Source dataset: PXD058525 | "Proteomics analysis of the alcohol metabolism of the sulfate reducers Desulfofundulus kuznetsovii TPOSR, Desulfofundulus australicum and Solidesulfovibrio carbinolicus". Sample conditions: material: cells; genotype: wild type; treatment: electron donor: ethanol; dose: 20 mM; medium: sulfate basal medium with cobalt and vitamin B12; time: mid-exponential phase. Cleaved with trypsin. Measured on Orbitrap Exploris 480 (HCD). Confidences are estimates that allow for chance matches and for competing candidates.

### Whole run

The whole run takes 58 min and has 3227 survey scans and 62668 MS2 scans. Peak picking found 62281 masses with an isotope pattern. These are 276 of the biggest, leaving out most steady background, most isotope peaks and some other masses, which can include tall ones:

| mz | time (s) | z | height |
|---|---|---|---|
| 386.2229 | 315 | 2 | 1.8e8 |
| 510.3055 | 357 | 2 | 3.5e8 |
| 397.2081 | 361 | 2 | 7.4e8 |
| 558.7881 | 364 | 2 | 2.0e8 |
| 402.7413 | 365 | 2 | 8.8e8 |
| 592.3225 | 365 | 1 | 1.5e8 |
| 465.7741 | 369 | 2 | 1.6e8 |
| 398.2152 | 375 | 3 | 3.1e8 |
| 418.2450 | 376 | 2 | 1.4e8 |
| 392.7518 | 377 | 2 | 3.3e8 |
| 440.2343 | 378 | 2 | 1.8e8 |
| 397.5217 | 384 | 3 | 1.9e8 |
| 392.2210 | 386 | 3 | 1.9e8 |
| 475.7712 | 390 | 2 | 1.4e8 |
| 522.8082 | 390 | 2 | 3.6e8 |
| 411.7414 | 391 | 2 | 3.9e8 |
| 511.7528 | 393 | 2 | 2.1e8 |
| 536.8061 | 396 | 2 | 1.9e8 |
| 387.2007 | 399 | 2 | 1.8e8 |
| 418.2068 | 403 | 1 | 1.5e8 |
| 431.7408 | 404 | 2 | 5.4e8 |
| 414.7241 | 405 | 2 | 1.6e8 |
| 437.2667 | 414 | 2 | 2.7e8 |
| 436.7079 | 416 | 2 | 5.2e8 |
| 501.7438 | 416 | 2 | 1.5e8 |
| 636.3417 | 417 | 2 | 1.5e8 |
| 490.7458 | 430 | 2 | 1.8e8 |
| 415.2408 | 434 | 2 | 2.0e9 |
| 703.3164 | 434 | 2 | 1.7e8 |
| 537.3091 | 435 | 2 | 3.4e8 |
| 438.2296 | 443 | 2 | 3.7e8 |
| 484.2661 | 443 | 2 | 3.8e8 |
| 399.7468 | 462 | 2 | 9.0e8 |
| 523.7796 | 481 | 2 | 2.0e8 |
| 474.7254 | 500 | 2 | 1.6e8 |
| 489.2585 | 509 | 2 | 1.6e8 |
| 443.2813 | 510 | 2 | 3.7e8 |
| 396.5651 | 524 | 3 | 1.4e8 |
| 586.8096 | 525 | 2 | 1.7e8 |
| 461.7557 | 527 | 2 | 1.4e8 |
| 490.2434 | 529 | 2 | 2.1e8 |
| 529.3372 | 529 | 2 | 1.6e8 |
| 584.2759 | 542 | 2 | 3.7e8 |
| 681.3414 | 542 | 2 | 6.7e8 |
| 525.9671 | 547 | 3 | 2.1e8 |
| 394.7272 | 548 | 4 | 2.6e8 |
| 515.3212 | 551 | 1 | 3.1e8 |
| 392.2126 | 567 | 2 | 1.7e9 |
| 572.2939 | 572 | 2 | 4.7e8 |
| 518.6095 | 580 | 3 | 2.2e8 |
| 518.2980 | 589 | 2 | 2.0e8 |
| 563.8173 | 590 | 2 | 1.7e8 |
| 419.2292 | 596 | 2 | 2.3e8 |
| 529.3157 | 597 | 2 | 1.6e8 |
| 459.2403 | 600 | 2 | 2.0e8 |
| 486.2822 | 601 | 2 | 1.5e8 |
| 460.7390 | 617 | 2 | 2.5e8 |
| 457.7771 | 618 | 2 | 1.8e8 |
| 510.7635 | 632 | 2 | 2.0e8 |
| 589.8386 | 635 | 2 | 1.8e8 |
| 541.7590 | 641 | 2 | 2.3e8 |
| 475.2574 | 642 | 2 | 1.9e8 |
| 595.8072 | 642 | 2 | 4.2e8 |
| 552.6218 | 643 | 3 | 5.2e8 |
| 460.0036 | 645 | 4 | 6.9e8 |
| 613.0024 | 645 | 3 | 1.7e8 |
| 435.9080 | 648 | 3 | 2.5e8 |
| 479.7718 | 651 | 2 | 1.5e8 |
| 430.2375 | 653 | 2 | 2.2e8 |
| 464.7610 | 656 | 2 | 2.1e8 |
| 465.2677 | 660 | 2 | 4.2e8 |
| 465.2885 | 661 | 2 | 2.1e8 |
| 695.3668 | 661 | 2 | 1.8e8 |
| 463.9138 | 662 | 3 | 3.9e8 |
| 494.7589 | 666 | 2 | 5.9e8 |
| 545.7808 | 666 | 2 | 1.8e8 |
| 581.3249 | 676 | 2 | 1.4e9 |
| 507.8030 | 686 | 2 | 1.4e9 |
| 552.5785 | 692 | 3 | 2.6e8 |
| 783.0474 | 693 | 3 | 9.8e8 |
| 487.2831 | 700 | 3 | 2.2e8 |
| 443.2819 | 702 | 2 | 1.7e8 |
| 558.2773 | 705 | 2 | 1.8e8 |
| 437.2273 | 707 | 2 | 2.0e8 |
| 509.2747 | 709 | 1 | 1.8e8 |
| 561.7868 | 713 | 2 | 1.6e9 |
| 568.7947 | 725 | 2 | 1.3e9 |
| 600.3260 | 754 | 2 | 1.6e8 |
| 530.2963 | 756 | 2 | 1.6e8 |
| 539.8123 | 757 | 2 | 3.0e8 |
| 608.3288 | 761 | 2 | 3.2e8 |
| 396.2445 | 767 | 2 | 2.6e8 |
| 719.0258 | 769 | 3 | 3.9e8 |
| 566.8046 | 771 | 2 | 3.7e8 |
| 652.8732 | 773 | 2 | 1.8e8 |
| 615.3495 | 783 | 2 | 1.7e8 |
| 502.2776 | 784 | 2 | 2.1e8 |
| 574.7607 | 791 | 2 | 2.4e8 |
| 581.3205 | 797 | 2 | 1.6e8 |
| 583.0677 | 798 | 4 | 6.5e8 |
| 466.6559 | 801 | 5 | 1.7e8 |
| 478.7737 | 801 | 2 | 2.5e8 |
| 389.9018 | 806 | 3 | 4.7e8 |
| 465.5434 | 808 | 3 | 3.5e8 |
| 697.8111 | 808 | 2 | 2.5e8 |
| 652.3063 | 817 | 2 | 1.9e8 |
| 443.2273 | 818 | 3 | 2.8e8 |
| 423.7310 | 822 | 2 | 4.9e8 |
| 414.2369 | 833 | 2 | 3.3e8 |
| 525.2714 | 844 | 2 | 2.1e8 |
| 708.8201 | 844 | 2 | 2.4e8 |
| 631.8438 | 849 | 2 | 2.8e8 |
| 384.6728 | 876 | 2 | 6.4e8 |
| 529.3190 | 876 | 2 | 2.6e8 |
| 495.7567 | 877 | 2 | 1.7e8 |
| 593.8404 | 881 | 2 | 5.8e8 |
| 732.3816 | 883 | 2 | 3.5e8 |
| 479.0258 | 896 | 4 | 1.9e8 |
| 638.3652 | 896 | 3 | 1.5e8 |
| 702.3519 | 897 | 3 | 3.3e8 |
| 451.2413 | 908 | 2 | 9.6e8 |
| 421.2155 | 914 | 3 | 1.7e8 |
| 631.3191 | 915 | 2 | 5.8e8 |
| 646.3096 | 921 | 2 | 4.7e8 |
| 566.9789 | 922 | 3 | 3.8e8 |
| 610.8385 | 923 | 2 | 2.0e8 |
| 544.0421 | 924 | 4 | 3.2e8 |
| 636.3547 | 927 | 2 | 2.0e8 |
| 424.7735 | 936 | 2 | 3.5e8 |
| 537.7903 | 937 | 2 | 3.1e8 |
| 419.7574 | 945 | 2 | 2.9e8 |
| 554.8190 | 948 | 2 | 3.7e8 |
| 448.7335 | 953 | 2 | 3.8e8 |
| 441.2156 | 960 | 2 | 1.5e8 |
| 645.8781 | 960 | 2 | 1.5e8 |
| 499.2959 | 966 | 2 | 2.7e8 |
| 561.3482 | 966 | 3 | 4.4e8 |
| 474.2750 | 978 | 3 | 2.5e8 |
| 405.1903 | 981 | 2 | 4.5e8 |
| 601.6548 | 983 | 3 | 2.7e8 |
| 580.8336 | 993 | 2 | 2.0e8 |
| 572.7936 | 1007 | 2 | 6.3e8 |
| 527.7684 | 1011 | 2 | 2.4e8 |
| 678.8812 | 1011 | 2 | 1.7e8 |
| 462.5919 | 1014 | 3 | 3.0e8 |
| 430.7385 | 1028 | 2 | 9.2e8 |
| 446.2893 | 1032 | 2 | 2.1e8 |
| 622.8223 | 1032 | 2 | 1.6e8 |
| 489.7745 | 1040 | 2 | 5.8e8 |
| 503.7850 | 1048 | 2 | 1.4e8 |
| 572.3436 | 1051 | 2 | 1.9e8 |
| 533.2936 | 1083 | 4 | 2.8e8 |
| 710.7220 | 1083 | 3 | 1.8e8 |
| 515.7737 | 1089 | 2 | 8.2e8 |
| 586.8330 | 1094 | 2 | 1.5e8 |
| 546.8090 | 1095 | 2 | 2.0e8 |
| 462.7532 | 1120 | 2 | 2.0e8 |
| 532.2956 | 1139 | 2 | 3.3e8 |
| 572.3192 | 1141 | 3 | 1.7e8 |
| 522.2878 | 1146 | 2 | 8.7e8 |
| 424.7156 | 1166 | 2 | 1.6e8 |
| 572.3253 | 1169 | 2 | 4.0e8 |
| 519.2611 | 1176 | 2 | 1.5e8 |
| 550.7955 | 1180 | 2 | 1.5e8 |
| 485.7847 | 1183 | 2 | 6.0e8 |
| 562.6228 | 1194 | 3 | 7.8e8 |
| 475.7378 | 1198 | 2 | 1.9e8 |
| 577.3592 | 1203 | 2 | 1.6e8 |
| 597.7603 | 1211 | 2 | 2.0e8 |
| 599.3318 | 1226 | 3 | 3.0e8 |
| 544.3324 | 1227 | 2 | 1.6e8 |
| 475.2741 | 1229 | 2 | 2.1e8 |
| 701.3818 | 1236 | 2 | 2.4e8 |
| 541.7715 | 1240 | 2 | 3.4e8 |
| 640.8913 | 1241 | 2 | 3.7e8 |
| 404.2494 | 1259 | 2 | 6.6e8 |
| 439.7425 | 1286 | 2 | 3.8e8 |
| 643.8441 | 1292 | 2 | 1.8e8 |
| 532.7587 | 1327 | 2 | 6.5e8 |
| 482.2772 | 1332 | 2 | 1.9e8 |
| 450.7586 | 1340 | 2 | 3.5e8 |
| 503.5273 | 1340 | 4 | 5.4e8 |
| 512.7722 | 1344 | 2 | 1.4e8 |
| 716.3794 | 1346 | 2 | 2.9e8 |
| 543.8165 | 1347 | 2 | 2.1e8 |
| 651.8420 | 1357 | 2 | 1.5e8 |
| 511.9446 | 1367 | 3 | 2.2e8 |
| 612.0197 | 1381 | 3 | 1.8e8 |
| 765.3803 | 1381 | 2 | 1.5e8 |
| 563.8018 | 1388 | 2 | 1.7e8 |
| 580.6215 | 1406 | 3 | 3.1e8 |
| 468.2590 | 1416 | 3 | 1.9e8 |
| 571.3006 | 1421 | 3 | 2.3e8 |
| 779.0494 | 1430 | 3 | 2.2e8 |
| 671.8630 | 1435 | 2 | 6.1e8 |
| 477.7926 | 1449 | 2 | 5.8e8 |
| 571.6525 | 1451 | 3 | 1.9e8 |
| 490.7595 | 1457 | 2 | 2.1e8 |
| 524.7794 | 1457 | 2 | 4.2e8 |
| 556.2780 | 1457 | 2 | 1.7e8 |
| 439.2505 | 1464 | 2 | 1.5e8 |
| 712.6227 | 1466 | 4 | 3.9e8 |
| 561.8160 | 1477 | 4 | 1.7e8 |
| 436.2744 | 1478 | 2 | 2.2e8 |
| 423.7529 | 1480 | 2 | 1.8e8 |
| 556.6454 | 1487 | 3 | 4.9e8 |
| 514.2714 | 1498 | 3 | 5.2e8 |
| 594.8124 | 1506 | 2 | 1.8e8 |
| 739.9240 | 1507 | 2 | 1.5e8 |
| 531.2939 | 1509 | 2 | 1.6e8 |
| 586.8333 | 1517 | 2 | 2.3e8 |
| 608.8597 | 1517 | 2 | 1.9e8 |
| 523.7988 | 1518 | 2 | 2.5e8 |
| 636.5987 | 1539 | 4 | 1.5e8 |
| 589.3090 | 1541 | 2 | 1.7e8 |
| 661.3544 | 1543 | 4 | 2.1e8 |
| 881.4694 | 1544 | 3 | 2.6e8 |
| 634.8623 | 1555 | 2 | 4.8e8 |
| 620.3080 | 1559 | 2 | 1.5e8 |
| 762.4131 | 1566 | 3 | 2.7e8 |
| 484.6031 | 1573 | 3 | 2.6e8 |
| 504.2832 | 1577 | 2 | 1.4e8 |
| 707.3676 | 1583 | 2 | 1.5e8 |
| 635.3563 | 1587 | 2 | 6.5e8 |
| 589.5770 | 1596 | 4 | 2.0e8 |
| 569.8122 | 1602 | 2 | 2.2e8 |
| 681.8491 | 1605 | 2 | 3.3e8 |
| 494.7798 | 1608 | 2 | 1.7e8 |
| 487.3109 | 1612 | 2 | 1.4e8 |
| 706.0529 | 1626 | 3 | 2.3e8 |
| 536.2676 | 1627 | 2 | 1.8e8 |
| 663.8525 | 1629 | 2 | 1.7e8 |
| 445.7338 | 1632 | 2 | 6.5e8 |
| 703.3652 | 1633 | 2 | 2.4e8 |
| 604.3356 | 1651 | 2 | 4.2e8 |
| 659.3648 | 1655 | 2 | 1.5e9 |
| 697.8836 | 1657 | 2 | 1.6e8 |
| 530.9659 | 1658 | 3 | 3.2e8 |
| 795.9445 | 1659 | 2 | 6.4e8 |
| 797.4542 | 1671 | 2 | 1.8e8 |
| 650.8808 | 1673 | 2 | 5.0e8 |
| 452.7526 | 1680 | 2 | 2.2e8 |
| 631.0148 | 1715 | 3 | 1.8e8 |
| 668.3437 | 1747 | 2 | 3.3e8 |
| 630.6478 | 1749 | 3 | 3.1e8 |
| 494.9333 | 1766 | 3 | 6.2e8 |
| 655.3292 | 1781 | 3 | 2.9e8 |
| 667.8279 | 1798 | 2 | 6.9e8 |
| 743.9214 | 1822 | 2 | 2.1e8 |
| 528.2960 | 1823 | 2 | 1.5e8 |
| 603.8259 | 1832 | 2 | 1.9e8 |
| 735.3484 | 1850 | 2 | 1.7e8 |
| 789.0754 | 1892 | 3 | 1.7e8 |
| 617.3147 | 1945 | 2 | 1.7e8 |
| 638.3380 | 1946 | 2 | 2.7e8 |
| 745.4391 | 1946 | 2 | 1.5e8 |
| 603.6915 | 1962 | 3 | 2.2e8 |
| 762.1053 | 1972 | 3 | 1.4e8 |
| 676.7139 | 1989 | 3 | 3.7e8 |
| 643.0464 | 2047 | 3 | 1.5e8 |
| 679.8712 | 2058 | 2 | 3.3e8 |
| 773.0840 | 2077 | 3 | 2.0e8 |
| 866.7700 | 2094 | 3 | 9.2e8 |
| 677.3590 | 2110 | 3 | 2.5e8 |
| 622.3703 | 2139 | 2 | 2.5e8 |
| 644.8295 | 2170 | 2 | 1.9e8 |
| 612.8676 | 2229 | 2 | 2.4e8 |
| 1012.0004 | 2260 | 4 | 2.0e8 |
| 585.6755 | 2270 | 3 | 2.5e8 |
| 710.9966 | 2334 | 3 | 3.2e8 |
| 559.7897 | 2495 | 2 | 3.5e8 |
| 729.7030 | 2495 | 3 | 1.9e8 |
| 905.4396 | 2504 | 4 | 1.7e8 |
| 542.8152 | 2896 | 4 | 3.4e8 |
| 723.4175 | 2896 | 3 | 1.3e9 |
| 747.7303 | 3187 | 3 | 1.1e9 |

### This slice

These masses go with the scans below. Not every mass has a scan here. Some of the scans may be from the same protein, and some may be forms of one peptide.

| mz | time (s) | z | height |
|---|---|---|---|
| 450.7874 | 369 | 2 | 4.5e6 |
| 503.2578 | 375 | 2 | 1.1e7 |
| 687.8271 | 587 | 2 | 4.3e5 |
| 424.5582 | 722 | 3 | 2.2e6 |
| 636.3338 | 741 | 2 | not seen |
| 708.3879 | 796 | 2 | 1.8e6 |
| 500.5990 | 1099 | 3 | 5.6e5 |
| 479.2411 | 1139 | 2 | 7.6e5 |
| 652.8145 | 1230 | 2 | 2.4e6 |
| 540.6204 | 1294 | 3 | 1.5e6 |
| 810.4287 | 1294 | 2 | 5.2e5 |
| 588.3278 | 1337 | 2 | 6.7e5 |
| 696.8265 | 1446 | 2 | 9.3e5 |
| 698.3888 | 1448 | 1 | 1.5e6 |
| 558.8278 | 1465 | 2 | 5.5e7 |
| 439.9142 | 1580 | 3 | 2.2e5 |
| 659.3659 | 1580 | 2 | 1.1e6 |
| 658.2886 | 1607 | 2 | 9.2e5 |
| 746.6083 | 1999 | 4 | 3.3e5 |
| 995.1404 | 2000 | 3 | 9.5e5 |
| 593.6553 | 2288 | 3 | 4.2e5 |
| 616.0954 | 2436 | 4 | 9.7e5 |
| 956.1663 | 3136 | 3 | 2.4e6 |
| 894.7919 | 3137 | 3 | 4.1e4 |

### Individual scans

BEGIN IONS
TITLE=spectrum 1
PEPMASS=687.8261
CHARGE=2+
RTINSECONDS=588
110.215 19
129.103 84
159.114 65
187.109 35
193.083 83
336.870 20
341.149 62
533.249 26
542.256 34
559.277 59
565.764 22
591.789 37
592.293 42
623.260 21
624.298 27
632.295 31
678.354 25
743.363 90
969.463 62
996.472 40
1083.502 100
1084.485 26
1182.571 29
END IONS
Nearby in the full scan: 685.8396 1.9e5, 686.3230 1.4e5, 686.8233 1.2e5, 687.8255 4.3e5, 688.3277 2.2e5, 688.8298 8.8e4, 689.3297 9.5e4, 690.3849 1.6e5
Sequence: SVKEDPSPENVSS (very strong)
Marked peaks: 1083.50 = b10, 743.36 = b7, 193.08 = y2, 159.11 = a2, 341.15 = internal-PEN, 969.46 = b9, 559.28 = b5, 592.29 = b11++ M+1, 591.79 = b11++, 187.11 = b2, 542.26 = b10++, 632.30 = y6, 1182.57 = b11, 533.25 = b10-H2O++

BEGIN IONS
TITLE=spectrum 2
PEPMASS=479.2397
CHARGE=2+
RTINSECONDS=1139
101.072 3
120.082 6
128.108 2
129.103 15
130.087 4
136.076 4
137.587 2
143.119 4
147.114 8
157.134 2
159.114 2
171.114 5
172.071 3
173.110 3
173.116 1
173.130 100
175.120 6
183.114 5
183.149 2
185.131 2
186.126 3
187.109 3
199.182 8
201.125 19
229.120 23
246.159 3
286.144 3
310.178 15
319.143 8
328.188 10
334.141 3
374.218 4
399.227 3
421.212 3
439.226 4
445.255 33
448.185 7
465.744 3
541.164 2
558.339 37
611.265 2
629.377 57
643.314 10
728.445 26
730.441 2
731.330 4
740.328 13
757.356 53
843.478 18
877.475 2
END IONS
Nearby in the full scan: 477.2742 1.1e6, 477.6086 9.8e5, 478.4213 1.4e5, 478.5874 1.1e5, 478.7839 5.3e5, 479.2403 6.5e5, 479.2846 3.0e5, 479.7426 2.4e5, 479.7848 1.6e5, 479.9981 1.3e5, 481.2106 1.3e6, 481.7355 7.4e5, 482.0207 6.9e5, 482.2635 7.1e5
Sequence: SINGFEYK (very strong)
Marked peaks: 173.13 = a2, 757.36 = y6, 201.13 = b2, 310.18 = y2, 129.10 = y1-H2O, 740.33 = y6-NH3, 643.31 = y5, 319.14 = internal-NGF, 147.11 = y1, 448.19 = internal-NGFE, 120.08 = immonium F, 183.11 = b2-H2O, 136.08 = immonium Y, 439.23 = y3, 130.09 = y1-NH3, 421.21 = y3-H2O, 334.14 = internal-GFE, 172.07 = internal-NG
Probably co-isolated: LDVALAQAR, 2+, precursor 478.78. Ions: 175.12 = y1, 229.12 = b2, 246.16 = y2, 328.19 = b3, 374.22 = y3, 399.23 = b4, 445.26 = y4, 558.34 = y5, 629.38 = y6, 728.45 = y7, 843.48 = y8

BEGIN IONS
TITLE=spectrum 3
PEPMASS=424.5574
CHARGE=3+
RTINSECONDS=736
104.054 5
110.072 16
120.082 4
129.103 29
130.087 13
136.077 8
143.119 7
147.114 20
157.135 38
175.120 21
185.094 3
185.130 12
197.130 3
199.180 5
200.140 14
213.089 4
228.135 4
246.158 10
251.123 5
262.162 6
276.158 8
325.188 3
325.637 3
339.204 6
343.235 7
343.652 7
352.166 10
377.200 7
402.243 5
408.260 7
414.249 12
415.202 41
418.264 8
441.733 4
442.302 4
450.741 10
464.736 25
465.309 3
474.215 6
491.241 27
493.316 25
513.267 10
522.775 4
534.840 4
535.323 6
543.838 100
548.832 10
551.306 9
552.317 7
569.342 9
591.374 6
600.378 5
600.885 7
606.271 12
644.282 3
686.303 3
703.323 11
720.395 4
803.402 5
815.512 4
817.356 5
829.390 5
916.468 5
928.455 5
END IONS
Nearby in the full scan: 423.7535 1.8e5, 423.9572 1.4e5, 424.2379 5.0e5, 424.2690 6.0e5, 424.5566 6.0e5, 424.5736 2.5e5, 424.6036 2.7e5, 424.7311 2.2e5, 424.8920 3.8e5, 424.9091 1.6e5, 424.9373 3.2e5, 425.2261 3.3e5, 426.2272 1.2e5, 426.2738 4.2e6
Sequence: NLKVNPDNMAR (very strong)
Marked peaks: 491.24 = y4, 175.12 = y1, 200.14 = a2, 606.27 = y5, 703.32 = y6, 246.16 = y2, 352.17 = y6++, 569.34 = b5, 552.32 = b5-NH3, 377.20 = y3, 343.65 = y6-NH3++, 339.20 = b3-NH3, 474.22 = y4-NH3, 104.05 = immonium M, 817.36 = y7, 228.14 = b2, 522.78 = y9++, 325.19 = b6-NH3++, 686.30 = y6-NH3

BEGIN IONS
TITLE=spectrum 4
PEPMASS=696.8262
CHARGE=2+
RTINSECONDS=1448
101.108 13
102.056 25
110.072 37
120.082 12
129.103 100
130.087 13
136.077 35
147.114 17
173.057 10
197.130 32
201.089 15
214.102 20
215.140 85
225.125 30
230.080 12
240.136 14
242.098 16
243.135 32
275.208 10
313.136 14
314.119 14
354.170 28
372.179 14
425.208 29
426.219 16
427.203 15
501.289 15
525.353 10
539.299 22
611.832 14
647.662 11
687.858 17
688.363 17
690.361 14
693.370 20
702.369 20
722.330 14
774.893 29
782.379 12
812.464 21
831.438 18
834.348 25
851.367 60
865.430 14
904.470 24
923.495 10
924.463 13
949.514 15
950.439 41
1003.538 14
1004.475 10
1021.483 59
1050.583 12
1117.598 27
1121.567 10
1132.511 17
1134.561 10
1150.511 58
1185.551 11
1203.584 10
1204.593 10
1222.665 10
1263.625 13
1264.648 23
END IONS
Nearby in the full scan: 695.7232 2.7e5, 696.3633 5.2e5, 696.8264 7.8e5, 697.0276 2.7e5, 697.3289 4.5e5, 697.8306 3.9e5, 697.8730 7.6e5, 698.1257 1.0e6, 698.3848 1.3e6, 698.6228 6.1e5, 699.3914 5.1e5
Sequence: ELEAVERDFGGNG (very strong)
Marked peaks: 215.14 = a2, 851.37 = y8, 1021.48 = y10, 1150.51 = y11, 950.44 = y9, 243.14 = b2, 225.13 = b2-H2O, 425.21 = b4-H2O, 354.17 = b3-H2O, 834.35 = y8-NH3, 102.06 = a1, 1132.51 = y11-H2O, 201.09 = internal-EA, 372.18 = b3, 722.33 = y7, 924.46 = b8-H2O, 1263.63 = y12, 230.08 = y3-NH3, 120.08 = immonium F, 1185.55 = b11-H2O, 173.06 = y2-NH3, 1204.59 = b11 M+1, 1203.58 = b11

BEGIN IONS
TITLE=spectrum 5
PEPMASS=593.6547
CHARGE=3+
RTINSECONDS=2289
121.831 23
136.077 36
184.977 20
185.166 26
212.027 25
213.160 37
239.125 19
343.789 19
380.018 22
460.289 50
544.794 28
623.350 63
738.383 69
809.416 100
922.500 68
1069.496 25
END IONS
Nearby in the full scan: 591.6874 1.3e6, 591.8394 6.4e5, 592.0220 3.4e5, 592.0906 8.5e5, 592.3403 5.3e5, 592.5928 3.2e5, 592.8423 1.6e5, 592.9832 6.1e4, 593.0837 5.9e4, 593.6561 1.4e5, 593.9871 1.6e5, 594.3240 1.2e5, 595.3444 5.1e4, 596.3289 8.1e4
Sequence: VIMPDSTILADYTLAR (strong)
Marked peaks: 809.42 = y7, 738.38 = y6, 922.50 = y8, 623.35 = y5, 460.29 = y4, 213.16 = b2, 136.08 = immonium Y, 185.17 = a2

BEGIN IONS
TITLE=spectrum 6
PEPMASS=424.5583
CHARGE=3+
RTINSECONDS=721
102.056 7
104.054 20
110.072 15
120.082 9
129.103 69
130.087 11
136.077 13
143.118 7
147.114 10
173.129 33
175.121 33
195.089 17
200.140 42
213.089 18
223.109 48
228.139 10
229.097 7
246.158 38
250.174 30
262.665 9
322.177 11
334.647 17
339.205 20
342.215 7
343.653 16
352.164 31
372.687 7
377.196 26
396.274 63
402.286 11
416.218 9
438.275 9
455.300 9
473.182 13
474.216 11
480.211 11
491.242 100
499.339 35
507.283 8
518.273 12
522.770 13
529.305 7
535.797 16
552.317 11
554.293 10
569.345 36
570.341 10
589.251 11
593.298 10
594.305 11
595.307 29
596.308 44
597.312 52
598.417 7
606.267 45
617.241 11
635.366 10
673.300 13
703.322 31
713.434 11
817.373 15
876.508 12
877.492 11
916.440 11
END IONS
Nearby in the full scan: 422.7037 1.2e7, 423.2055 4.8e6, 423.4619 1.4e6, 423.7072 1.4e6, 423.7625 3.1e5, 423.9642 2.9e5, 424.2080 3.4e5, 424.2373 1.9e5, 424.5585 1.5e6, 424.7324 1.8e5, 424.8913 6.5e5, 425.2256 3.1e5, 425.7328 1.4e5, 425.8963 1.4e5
The same precursor as scan 3 and at about the same time. Recurring here: scan 3's y2, y3, y4, y5, y6, y6++, y7 and y9++.
Sequence: NLKVNPDNMAR (very strong)
Marked peaks: 491.24 = y4, 606.27 = y5, 200.14 = a2, 246.16 = y2, 569.35 = b5, 175.12 = y1, 703.32 = y6, 352.16 = y6++, 377.20 = y3, 104.05 = immonium M, 339.21 = b3-NH3, 213.09 = internal-PD, 343.65 = y6-NH3++, 817.37 = y7, 522.77 = y9++, 552.32 = b5-NH3, 916.44 = y8, 589.25 = y5-NH3, 474.22 = y4-NH3, 228.14 = b2, 438.28 = b4-NH3, 455.30 = b4, 342.22 = internal-KVN

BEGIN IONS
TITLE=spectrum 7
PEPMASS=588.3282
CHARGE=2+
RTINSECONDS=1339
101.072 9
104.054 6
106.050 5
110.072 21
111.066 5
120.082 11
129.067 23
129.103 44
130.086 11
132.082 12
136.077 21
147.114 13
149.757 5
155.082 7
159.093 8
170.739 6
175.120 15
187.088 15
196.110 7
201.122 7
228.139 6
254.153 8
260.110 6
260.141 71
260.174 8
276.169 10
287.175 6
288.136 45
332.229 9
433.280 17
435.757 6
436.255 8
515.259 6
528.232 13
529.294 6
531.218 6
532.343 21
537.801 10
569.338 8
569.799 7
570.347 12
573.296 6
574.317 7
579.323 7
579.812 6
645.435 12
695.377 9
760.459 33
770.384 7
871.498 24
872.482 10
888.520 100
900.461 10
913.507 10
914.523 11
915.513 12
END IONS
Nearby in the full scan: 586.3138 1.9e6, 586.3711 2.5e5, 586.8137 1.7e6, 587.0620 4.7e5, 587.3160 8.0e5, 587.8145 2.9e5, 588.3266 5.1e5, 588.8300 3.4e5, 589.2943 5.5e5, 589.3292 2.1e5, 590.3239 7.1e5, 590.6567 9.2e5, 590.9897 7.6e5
Sequence: TWQDIVTGKK (very strong)
Marked peaks: 888.52 = y8, 260.14 = a2, 288.14 = b2, 129.10 = y1-H2O, 760.46 = y7, 871.50 = y8-NH3, 532.34 = y5, 433.28 = y4, 147.11 = y1, 645.44 = y6, 130.09 = y1-NH3, 537.80 = y9++, 101.07 = immonium Q, 332.23 = y3, 436.26 = y8-NH3++, 159.09 = immonium W, 201.12 = internal-VT, 579.32 = precursor-H2O++, 531.22 = b4, 579.81 = precursor-NH3++, 529.29 = y9-NH3++, 287.18 = internal-TGK, 435.76 = y8-H2O++

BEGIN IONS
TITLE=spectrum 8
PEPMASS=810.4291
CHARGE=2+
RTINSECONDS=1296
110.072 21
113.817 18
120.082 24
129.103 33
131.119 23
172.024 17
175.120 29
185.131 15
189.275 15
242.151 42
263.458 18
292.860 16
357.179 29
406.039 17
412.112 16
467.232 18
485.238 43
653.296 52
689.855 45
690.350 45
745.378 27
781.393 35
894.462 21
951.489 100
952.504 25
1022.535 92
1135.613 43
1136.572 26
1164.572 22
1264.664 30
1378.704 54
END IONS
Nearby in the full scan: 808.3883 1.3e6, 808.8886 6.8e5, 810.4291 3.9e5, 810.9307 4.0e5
Sequence: LQNELAGLKGEYER (very strong)
Marked peaks: 951.49 = y8, 1022.54 = y9, 1378.70 = y12, 653.30 = y5, 690.35 = y12++ M+1, 689.86 = y12++, 1135.61 = y10, 485.24 = b4, 242.15 = b2, 781.39 = y6, 1264.66 = y11, 357.18 = internal-NEL, 175.12 = y1, 745.38 = y13-NH3++, 894.46 = y7, 467.23 = y3, 185.13 = internal-LA

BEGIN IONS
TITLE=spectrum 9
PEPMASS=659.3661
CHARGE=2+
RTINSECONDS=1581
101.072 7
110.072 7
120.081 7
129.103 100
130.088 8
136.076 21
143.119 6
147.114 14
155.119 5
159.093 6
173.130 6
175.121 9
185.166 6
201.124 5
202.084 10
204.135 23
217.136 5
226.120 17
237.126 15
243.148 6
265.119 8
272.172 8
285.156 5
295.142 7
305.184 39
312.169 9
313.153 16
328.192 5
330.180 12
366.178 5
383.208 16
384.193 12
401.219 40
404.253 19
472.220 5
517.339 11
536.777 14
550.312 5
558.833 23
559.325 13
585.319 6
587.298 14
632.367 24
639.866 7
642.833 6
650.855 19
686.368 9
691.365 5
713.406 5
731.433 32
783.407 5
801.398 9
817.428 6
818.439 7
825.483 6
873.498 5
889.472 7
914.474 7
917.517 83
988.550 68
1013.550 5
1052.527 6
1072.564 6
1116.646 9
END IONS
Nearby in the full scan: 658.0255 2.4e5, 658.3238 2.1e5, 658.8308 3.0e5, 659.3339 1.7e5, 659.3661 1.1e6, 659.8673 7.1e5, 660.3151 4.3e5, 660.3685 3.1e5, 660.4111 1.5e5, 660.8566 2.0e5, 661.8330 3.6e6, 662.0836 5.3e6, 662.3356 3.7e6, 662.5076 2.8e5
Sequence: SNKAWVDIVTGK (very strong)
Marked peaks: 129.10 = y1-H2O, 917.52 = y8, 988.55 = y9, 401.22 = b4, 305.18 = y3, 731.43 = y7, 632.37 = y6, 204.14 = y2, 558.83 = y10++, 650.86 = precursor-NH3++, 404.25 = y4, 313.15 = b3-NH3, 383.21 = b4-H2O, 587.30 = b5, 147.11 = y1, 330.18 = b3, 384.19 = b4-NH3, 517.34 = y5, 202.08 = b2, 1116.65 = y10, 686.37 = b6, 312.17 = b3-H2O, 801.40 = b7, 130.09 = y1-NH3, 914.47 = b8, 159.09 = immonium W, 243.15 = internal-NK, 173.13 = internal-VT-CO, 550.31 = y10-NH3++, 328.19 = internal-VDI, 201.12 = internal-VT, 1013.55 = b9, 472.22 = internal-AWVD

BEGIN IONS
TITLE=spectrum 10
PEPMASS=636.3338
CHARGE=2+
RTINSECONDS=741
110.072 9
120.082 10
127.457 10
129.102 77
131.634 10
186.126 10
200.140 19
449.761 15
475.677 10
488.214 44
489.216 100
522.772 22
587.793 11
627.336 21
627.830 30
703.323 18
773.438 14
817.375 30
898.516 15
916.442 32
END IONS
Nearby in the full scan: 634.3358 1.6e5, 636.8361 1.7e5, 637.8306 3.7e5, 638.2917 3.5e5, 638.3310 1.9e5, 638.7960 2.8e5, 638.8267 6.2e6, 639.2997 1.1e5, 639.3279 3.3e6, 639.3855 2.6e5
Same neutral mass as scan 6, in a different charge state and at about the same time. Recurring here: that scan's y6, y7, y8 and y9++.
Sequence: NLKVNPDNMAR (strong)
Marked peaks: 916.44 = y8, 817.38 = y7, 522.77 = y9++, 627.34 = precursor-H2O++, 200.14 = a2, 703.32 = y6

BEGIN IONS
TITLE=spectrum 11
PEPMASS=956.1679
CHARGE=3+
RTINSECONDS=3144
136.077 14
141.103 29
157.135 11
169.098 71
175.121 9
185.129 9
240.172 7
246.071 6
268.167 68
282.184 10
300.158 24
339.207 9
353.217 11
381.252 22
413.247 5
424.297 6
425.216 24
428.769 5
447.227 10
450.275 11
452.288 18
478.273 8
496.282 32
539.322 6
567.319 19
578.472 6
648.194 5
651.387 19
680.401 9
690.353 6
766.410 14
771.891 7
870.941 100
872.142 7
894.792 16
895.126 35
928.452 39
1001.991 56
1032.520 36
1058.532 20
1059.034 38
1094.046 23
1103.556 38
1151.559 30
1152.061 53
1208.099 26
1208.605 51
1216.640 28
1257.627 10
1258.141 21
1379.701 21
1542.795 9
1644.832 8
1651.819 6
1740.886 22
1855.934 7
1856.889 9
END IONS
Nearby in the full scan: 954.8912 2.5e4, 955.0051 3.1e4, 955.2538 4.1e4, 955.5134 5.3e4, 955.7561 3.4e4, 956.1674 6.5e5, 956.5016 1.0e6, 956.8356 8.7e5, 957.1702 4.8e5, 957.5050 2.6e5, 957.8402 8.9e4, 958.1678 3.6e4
Sequence: LAPAVLDALFDPTYYLAHEDLIYSR (very strong)
Marked peaks: 870.94 = y14++, 169.10 = internal-AP, 268.17 = internal-PAV, 1001.99 = y16++, 1152.06 = y19++ M+1, 1208.61 = y20++ M+1, 928.45 = y15++, 1103.56 = y9, 1059.03 = y17++ M+1, 1032.52 = y8, 895.13 = y23+++ M+1, 496.28 = internal-PAVLD, 1151.56 = y19++, 141.10 = internal-AP-CO, 1216.64 = y10, 1208.10 = y20++, 425.22 = y3, 300.16 = internal-LDA, 1094.05 = y18++, 1740.89 = y14, 381.25 = internal-PAVL, 1379.70 = y11, 1058.53 = y17++, 567.32 = internal-PAVLDA, 651.39 = y5, 452.29 = b5, 894.79 = y23+++, 136.08 = immonium Y, 766.41 = y6, 157.14 = a2, 353.22 = b4, 282.18 = b3, 447.23 = internal-DALF, 1257.63 = y21++, 339.21 = internal-APAV, 175.12 = y1, 1542.80 = y12, 680.40 = b7, 185.13 = b2, 771.89 = y12++, 690.35 = y11++, 424.30 = a5

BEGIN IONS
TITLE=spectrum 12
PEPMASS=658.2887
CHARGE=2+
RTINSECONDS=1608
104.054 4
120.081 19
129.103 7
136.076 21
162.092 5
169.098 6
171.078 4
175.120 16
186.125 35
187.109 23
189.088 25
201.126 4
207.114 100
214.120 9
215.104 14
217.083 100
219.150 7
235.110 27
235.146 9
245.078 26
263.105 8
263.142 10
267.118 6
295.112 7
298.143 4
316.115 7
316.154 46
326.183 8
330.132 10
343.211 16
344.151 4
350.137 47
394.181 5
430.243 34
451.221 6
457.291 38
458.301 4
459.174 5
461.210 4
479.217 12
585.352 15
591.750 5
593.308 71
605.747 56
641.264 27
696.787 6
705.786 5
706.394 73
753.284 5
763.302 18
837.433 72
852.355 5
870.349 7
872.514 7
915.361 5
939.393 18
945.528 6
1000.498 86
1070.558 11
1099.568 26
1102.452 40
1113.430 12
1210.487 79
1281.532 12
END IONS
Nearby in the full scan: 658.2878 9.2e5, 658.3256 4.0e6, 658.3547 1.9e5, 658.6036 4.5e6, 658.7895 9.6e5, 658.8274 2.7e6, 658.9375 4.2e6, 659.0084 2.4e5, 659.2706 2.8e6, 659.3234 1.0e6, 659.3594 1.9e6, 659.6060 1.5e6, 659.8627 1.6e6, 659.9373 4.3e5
Sequence: not identified
Part of the spectrum fits: SEVYMLYSPAR, 2+, precursor 658.32. Ions: 175.12 = y1, 217.08 = b2, 343.21 = y3, 430.24 = y4, 479.22 = b4, 593.31 = y5, 837.43 = y7, 1000.50 = y8

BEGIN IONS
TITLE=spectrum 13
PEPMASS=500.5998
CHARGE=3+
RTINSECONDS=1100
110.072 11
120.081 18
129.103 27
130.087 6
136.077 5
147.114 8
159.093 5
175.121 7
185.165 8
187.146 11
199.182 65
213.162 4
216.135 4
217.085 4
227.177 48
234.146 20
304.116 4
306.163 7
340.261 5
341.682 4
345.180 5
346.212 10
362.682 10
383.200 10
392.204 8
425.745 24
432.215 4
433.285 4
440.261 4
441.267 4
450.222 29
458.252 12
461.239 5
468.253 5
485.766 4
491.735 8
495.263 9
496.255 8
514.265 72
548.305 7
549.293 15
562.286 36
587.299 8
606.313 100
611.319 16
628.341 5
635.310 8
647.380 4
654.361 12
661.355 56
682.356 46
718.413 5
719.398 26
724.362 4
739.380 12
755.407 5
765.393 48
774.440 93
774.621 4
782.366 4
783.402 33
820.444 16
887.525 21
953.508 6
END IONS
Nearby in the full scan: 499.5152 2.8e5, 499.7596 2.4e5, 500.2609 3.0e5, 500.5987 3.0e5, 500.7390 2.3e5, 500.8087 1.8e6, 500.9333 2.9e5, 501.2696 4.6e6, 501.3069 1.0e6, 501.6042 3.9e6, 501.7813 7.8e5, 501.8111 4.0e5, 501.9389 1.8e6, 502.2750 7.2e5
Sequence: KDDLYFAVDSAKK (strong)
Marked peaks: 129.10 = y1-H2O, 120.08 = immonium F, 147.11 = y1, 635.31 = b5, 548.31 = y5, 130.09 = y1-NH3, 718.41 = y7, 136.08 = immonium Y, 216.14 = a2, 647.38 = y6, 782.37 = b6, 433.29 = y4
Probably co-isolated: ERIDPATLGVSESK, 3+, precursor 501.27. Ions: 234.15 = y2, 450.22 = y4, 514.27 = b4, 549.29 = y5, 606.31 = y6, 611.32 = b5, 682.36 = b6, 719.40 = y7, 783.40 = b7, 820.44 = y8, 953.51 = b9

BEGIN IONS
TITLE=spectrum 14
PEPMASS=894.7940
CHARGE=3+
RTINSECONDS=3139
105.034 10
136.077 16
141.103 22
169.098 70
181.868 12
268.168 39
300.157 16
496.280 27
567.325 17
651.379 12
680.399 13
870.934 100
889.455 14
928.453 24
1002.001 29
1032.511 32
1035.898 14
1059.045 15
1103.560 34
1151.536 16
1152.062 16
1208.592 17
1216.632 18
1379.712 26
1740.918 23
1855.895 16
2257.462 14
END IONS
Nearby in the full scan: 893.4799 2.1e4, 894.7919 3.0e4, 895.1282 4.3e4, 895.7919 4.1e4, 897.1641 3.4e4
Relative to scan 11, this peptide measures about 184.12 Da lighter. The two peak together, so the shorter may have broken off the longer in the ion source. The peaks in common include that scan's y5, y8, y9, y10, y11, y14++, y15++ and y19++. Shifted by that mass: scan 11's b4 to 169.10 (b2 here), b5 to 268.17 (b3 here), b7 to 496.28 (b5 here).
Sequence: PAVLDALFDPTYYLAHEDLIYSR (very strong)
Marked peaks: 870.93 = y14++, 169.10 = b2, 268.17 = b3, 1103.56 = y9, 1032.51 = y8, 496.28 = b5, 1379.71 = y11, 928.45 = y15++, 141.10 = a2, 1216.63 = y10, 300.16 = internal-LDA, 136.08 = immonium Y, 1855.90 = y15, 1151.54 = y19++, 680.40 = b7, 651.38 = y5

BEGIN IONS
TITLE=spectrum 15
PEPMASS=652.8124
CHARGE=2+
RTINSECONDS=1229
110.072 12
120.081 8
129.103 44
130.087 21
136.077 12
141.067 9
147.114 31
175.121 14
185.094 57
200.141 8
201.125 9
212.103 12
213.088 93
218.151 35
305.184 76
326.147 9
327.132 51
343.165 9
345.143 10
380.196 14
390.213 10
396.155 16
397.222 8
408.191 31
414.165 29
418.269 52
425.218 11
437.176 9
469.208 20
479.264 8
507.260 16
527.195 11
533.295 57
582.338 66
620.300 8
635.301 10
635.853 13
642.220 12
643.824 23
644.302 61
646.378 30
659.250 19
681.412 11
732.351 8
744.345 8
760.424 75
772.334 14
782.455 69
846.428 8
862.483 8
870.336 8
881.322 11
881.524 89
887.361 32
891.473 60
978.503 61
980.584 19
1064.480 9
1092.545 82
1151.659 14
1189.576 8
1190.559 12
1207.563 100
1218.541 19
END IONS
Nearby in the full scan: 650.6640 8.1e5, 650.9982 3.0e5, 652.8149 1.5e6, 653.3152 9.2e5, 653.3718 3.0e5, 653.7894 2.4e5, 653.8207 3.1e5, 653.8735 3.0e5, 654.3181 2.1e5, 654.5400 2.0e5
Sequence: PDNSMNIDISAK (very strong)
Marked peaks: 1207.56 = y11, 213.09 = b2, 1092.55 = y10, 305.18 = y3, 760.42 = y7, 644.30 = precursor-NH3++, 978.50 = y9, 891.47 = y8, 185.09 = a2, 533.30 = y5, 418.27 = y4, 327.13 = b3, 129.10 = y1-H2O, 218.15 = y2, 887.36 = b8, 147.11 = y1, 646.38 = y6, 414.17 = b4, 130.09 = y1-NH3, 659.25 = b6, 396.16 = b4-H2O, 772.33 = b7, 642.22 = b6-NH3, 527.20 = b5-H2O, 343.17 = internal-NID, 201.13 = y2-NH3, 870.34 = b8-NH3, 200.14 = y2-H2O

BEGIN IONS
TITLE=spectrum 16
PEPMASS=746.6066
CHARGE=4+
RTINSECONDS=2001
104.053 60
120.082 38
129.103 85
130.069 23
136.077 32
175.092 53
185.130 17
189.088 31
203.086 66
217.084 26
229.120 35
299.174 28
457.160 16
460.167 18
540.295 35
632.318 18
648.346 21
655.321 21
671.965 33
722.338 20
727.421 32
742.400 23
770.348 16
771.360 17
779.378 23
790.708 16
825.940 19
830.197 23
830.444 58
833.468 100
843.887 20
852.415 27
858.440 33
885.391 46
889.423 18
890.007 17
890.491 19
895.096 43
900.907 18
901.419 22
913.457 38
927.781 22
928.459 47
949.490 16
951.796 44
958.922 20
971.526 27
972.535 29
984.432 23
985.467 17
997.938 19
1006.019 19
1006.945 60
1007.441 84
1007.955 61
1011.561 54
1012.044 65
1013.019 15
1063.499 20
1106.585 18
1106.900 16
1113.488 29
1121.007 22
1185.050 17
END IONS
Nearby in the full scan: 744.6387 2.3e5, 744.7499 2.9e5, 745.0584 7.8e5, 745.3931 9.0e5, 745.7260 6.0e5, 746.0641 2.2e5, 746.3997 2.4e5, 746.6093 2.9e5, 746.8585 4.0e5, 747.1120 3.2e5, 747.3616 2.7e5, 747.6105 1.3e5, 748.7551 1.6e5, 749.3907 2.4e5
Sequence: MAVEALKDIPDDEISDKEVDDDFFAR (strong)
Marked peaks: 1007.44 = y17++ M+1, 203.09 = b2, 1006.95 = y17++, 104.05 = immonium M, 830.44 = a8, 175.09 = a2, 885.39 = y7, 120.08 = immonium F, 540.30 = y4, 858.44 = b8, 1113.49 = y9, 972.54 = b9 M+1, 971.53 = b9, 984.43 = y8, 927.78 = y24+++, 1121.01 = y19++, 655.32 = y5, 722.34 = y12++, 1063.50 = y18++, 997.94 = y17-H2O++, 900.91 = y15++, 1185.05 = y20++, 457.16 = internal-PDDE, 770.35 = y6

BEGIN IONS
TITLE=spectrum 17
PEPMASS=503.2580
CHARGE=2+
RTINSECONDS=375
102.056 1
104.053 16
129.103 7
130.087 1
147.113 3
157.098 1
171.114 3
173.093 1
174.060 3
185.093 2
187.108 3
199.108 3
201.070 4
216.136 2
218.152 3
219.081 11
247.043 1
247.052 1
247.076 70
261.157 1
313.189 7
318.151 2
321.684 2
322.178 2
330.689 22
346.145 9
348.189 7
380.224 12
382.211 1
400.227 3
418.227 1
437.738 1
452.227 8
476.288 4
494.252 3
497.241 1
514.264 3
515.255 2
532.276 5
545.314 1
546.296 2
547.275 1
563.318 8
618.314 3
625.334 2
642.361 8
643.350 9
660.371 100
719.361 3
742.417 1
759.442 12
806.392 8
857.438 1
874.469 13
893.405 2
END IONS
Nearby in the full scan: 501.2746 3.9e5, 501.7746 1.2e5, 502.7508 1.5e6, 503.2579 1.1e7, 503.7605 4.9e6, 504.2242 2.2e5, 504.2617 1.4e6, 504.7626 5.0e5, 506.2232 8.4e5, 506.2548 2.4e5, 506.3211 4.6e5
Sequence: MDVPSKSNK (very strong)
Marked peaks: 660.37 = y6, 247.08 = b2, 330.69 = y6++, 104.05 = immonium M, 874.47 = y8, 759.44 = y7, 380.22 = y7++, 219.08 = a2, 346.15 = b3, 643.35 = y6-NH3, 642.36 = y6-H2O, 563.32 = y5, 129.10 = y1-H2O, 313.19 = internal-PSK, 348.19 = y3, 476.29 = y4, 147.11 = y1, 514.26 = internal-PSKSN, 494.25 = precursor-H2O++, 322.18 = y6-NH3++, 185.09 = internal-PS, 318.15 = a3, 321.68 = y6-H2O++, 546.30 = y5-NH3, 216.14 = internal-SK, 437.74 = y8++, 261.16 = y2, 130.09 = y1-NH3, 857.44 = y8-NH3, 157.10 = internal-PS-CO, 742.42 = y7-NH3

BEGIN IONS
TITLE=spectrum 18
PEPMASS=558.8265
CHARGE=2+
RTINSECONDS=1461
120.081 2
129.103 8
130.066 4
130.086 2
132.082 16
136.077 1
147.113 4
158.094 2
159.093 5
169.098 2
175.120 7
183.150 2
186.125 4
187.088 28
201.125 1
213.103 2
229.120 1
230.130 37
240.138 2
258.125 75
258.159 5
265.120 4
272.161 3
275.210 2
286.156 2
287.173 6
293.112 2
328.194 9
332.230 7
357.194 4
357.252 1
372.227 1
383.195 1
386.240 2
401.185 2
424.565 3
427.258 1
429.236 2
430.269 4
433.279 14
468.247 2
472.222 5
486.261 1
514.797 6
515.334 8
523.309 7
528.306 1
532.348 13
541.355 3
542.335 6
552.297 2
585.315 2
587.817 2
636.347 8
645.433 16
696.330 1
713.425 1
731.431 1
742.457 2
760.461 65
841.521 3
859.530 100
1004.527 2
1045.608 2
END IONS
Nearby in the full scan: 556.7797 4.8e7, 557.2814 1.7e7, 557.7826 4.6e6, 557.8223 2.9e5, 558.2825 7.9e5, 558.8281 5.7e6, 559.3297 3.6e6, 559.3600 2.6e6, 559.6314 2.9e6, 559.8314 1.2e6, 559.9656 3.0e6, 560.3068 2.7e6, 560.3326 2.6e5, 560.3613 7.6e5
Sequence: AWVDIVTGKK (very strong)
Marked peaks: 859.53 = y8, 258.13 = b2, 760.46 = y7, 230.13 = a2, 645.43 = y6, 433.28 = y4, 532.35 = y5, 129.10 = y1-H2O, 523.31 = y9++, 332.23 = y3, 287.17 = internal-TGK, 514.80 = y9-NH3++, 258.16 = internal-WV-CO, 472.22 = b4, 159.09 = immonium W, 147.11 = y1, 357.19 = b3, 430.27 = y8++, 186.13 = internal-GK, 841.52 = y8-H2O, 275.21 = y2, 130.09 = y1-NH3, 742.46 = y7-H2O, 286.16 = internal-WV, 401.19 = internal-WVD, 386.24 = internal-VTGK, 1045.61 = y9, 429.24 = internal-DIVT, 229.12 = internal-DI, 427.26 = internal-VDIV, 201.13 = internal-VT

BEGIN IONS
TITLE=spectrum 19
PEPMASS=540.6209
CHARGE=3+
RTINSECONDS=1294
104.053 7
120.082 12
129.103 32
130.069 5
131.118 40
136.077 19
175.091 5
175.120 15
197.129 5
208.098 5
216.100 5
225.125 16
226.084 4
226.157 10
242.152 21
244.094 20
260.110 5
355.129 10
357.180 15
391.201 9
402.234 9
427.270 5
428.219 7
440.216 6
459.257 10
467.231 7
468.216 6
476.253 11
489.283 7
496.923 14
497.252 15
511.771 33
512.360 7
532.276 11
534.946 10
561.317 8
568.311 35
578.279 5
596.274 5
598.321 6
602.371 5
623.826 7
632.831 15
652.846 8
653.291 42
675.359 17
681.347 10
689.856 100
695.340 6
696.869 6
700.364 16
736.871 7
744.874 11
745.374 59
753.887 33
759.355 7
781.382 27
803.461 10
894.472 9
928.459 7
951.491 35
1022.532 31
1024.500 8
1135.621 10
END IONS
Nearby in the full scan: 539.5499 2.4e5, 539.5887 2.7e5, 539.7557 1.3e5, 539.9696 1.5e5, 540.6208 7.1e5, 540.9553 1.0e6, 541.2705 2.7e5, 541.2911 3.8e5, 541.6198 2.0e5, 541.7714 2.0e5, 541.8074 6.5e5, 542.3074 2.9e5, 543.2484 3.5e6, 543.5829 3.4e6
Same neutral mass as scan 8, in a different charge state and at about the same time. Recurring here: scan 8's y3, y5, y6, y7, y8, y9, y10 and y12++.
Sequence: LQNELAGLKGEYER (very strong)
Marked peaks: 689.86 = y12++, 745.37 = y13-NH3++, 653.29 = y5, 951.49 = y8, 568.31 = y10++, 511.77 = y9++, 753.89 = y13++, 1022.53 = y9, 781.38 = y6, 242.15 = b2, 244.09 = internal-NE, 136.08 = immonium Y, 225.13 = b2-NH3, 357.18 = internal-NEL, 632.83 = y11++, 175.12 = y1, 744.87 = y13-H2O++, 476.25 = y8++, 534.95 = precursor-NH3+++, 1135.62 = y10, 681.35 = y12-NH3++, 894.47 = y7, 391.20 = y6++, 428.22 = internal-NELA, 467.23 = y3, 623.83 = y11-H2O++, 468.22 = b4-NH3, 598.32 = b5, 216.10 = internal-NE-CO, 596.27 = y4, 226.08 = internal-NE-H2O

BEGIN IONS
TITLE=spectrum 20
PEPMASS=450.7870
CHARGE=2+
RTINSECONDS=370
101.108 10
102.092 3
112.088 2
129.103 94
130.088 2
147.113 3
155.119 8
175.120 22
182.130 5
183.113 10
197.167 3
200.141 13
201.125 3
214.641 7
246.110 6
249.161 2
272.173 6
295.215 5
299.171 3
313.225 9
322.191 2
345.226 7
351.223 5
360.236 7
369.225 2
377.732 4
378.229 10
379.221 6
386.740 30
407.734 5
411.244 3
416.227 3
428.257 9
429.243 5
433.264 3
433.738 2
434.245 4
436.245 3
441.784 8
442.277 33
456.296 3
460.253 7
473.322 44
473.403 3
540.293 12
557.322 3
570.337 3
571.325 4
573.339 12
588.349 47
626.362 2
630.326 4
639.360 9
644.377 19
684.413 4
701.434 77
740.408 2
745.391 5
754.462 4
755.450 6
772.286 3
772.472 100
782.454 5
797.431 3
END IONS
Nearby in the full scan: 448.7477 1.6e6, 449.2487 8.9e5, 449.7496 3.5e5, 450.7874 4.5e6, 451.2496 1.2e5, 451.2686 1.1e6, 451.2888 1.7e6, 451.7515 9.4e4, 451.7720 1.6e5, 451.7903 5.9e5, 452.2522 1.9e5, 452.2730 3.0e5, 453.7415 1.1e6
Sequence: unidentified

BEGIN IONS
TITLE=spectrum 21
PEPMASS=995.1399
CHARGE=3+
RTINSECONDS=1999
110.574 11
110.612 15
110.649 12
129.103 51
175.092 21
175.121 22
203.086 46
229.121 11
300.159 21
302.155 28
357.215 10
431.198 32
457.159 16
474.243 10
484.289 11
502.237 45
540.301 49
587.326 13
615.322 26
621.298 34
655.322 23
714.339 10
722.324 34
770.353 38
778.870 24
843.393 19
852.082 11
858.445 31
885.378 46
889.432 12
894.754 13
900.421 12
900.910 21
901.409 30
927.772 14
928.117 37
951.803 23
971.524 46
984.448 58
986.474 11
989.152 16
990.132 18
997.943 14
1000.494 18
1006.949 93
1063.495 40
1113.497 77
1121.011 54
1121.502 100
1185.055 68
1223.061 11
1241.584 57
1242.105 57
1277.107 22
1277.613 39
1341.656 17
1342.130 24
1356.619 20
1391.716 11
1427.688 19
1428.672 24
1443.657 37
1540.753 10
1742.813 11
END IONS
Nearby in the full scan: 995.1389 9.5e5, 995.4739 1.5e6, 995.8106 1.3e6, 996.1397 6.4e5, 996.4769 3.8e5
Same neutral mass as scan 16, at another charge and at about the same time. The peaks in common include scan 16's y8, y9, y12++, y15++, y17++, y18++, y19++ and y20++.
Sequence: MAVEALKDIPDDEISDKEVDDDFFAR (very strong)
Marked peaks: 1006.95 = y17++, 1113.50 = y9, 1185.06 = y20++, 984.45 = y8, 1241.58 = y10, 1121.01 = y19++, 540.30 = y4, 203.09 = b2, 885.38 = y7, 971.52 = b9, 502.24 = b5, 1063.50 = y18++, 1277.61 = y22++ M+1, 770.35 = y6, 1443.66 = y12, 722.32 = y12++, 621.30 = y10++, 431.20 = b4, 858.45 = b8, 901.41 = y15++ M+1, 302.16 = b3, 615.32 = b6, 778.87 = y13++, 655.32 = y5, 1277.11 = y22++, 175.12 = y1, 300.16 = internal-AVE, 175.09 = a2, 900.91 = y15++, 1356.62 = y11, 1427.69 = b13, 843.39 = y14++, 1000.49 = b18++, 1341.66 = y23++, 989.15 = precursor-H2O+++, 457.16 = internal-PDDE, 997.94 = y17-H2O++, 894.75 = y23+++, 587.33 = a6, 229.12 = internal-VE, 1742.81 = b16, 474.24 = a5, 714.34 = b13++, 357.22 = internal-LKD, 1540.75 = b14

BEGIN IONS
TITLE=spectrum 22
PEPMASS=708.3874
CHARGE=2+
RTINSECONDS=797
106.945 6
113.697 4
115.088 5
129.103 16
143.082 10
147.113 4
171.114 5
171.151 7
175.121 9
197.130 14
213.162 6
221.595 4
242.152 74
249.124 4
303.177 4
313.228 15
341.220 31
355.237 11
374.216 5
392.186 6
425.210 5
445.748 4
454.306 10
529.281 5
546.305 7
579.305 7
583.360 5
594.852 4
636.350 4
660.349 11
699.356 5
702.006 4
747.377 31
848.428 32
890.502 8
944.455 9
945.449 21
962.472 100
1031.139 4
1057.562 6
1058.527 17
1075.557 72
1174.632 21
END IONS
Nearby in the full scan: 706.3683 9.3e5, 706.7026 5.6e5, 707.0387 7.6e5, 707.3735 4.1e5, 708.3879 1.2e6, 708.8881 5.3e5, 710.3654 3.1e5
Sequence: AAVVLNTSNTAAQR (very strong)
Marked peaks: 962.47 = y9, 242.15 = b3, 1075.56 = y10, 848.43 = y8, 341.22 = b4, 747.38 = y7, 945.45 = y9-NH3, 1174.63 = y11, 1058.53 = y10-NH3, 313.23 = a4, 660.35 = y6, 454.31 = b5, 143.08 = b2, 944.46 = y9-H2O, 175.12 = y1, 579.31 = y11-NH3++, 546.31 = y5, 213.16 = internal-VL, 115.09 = a2, 374.22 = y3, 171.11 = internal-AV, 529.28 = y5-NH3, 303.18 = y2

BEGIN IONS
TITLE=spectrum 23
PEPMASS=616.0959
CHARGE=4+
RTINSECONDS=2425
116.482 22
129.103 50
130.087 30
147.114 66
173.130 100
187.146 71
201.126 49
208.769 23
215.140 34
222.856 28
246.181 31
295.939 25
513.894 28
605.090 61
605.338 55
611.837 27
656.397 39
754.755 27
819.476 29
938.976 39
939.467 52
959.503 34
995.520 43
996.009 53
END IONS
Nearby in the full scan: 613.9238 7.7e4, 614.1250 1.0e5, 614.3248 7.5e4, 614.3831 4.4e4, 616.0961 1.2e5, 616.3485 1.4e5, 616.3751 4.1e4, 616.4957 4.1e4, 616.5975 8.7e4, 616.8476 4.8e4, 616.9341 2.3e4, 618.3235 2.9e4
Sequence: no peptide assigned

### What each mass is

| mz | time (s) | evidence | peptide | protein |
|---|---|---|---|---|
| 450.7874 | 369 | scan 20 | unassigned | - |
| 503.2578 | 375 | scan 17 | MDVPSKSNK | Uncharacterized protein (A0A4P6HXH2) |
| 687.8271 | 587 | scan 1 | SVKEDPSPENVSS | Uncharacterized protein (A0A4P6HXH2) |
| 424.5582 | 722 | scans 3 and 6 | NLKVNPDNMAR | Adenylosuccinate lyase (A0A4P6HRR1) |
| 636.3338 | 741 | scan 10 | NLKVNPDNMAR | Adenylosuccinate lyase (A0A4P6HRR1) |
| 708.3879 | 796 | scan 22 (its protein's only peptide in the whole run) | AAVVLNTSNTAAQR | NAD(P)H dehydrogenase (A0A4V0YQY7) (rests on one peptide) |
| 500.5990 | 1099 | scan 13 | KDDLYFAVDSAKK | DUF2806 domain-containing protein (A0A4P6HPG6) |
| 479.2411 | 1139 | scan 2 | SINGFEYK | DUF2806 domain-containing protein (A0A4P6HPG6) |
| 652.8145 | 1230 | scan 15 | PDNSMNIDISAK | DUF2806 domain-containing protein (A0A4P6HPG6) |
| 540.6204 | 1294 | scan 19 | LQNELAGLKGEYER | Uncharacterized protein (A0A4P6HMV6) |
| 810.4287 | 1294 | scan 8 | LQNELAGLKGEYER | Uncharacterized protein (A0A4P6HMV6) |
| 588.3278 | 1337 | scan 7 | TWQDIVTGKK | a variant or close relative of Uncharacterized protein (A0A4P6HXH2) |
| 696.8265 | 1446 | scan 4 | ELEAVERDFGGNG | Uncharacterized protein (A0A4P6HMV6) |
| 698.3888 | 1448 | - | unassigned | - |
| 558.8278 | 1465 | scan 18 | AWVDIVTGKK | Uncharacterized protein (A0A4P6HXH2) |
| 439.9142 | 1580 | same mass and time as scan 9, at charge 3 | SNKAWVDIVTGK | Uncharacterized protein (A0A4P6HXH2) |
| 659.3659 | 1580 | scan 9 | SNKAWVDIVTGK | Uncharacterized protein (A0A4P6HXH2) |
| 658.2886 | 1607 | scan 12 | unassigned | - |
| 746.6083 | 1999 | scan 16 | MAVEALKDIPDDEISDKEVDDDFFAR | DUF2806 domain-containing protein (A0A4P6HPG6) |
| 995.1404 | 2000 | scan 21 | MAVEALKDIPDDEISDKEVDDDFFAR | DUF2806 domain-containing protein (A0A4P6HPG6) |
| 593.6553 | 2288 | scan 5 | VIMPDSTILADYTLAR | Adenylosuccinate lyase (A0A4P6HRR1) |
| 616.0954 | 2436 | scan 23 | unassigned | - |
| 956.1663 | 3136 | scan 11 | LAPAVLDALFDPTYYLAHEDLIYSR | Adenylosuccinate lyase (A0A4P6HRR1) |
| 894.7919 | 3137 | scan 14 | PAVLDALFDPTYYLAHEDLIYSR | Adenylosuccinate lyase (A0A4P6HRR1) |

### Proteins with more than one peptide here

- Scans 1, 7, 9, 17 and 18: 5 peptides of Uncharacterized protein (C3Y92_01320, A0A4P6HXH2, Solidesulfovibrio carbinolicus) or of its close relatives.
- Scans 2, 13, 15, 16 and 21: 4 peptides of DUF2806 domain-containing protein (C3Y92_07315, A0A4P6HPG6, Solidesulfovibrio carbinolicus). These scans cover residues 3-14, 107-132, 238-245 and 249-261 of its 338 residues.
- Scans 3, 5, 6, 10, 11 and 14: 4 peptides of Adenylosuccinate lyase (C3Y92_19930, A0A4P6HRR1, Solidesulfovibrio carbinolicus). These scans cover residues 311-326, 333-343 and 403-427 of its 430 residues.
- Scans 4, 8 and 19: 2 peptides of Uncharacterized protein (C3Y92_04010, A0A4P6HMV6, Solidesulfovibrio carbinolicus). These scans cover residues 22-35 and 101-113 of its 113 residues.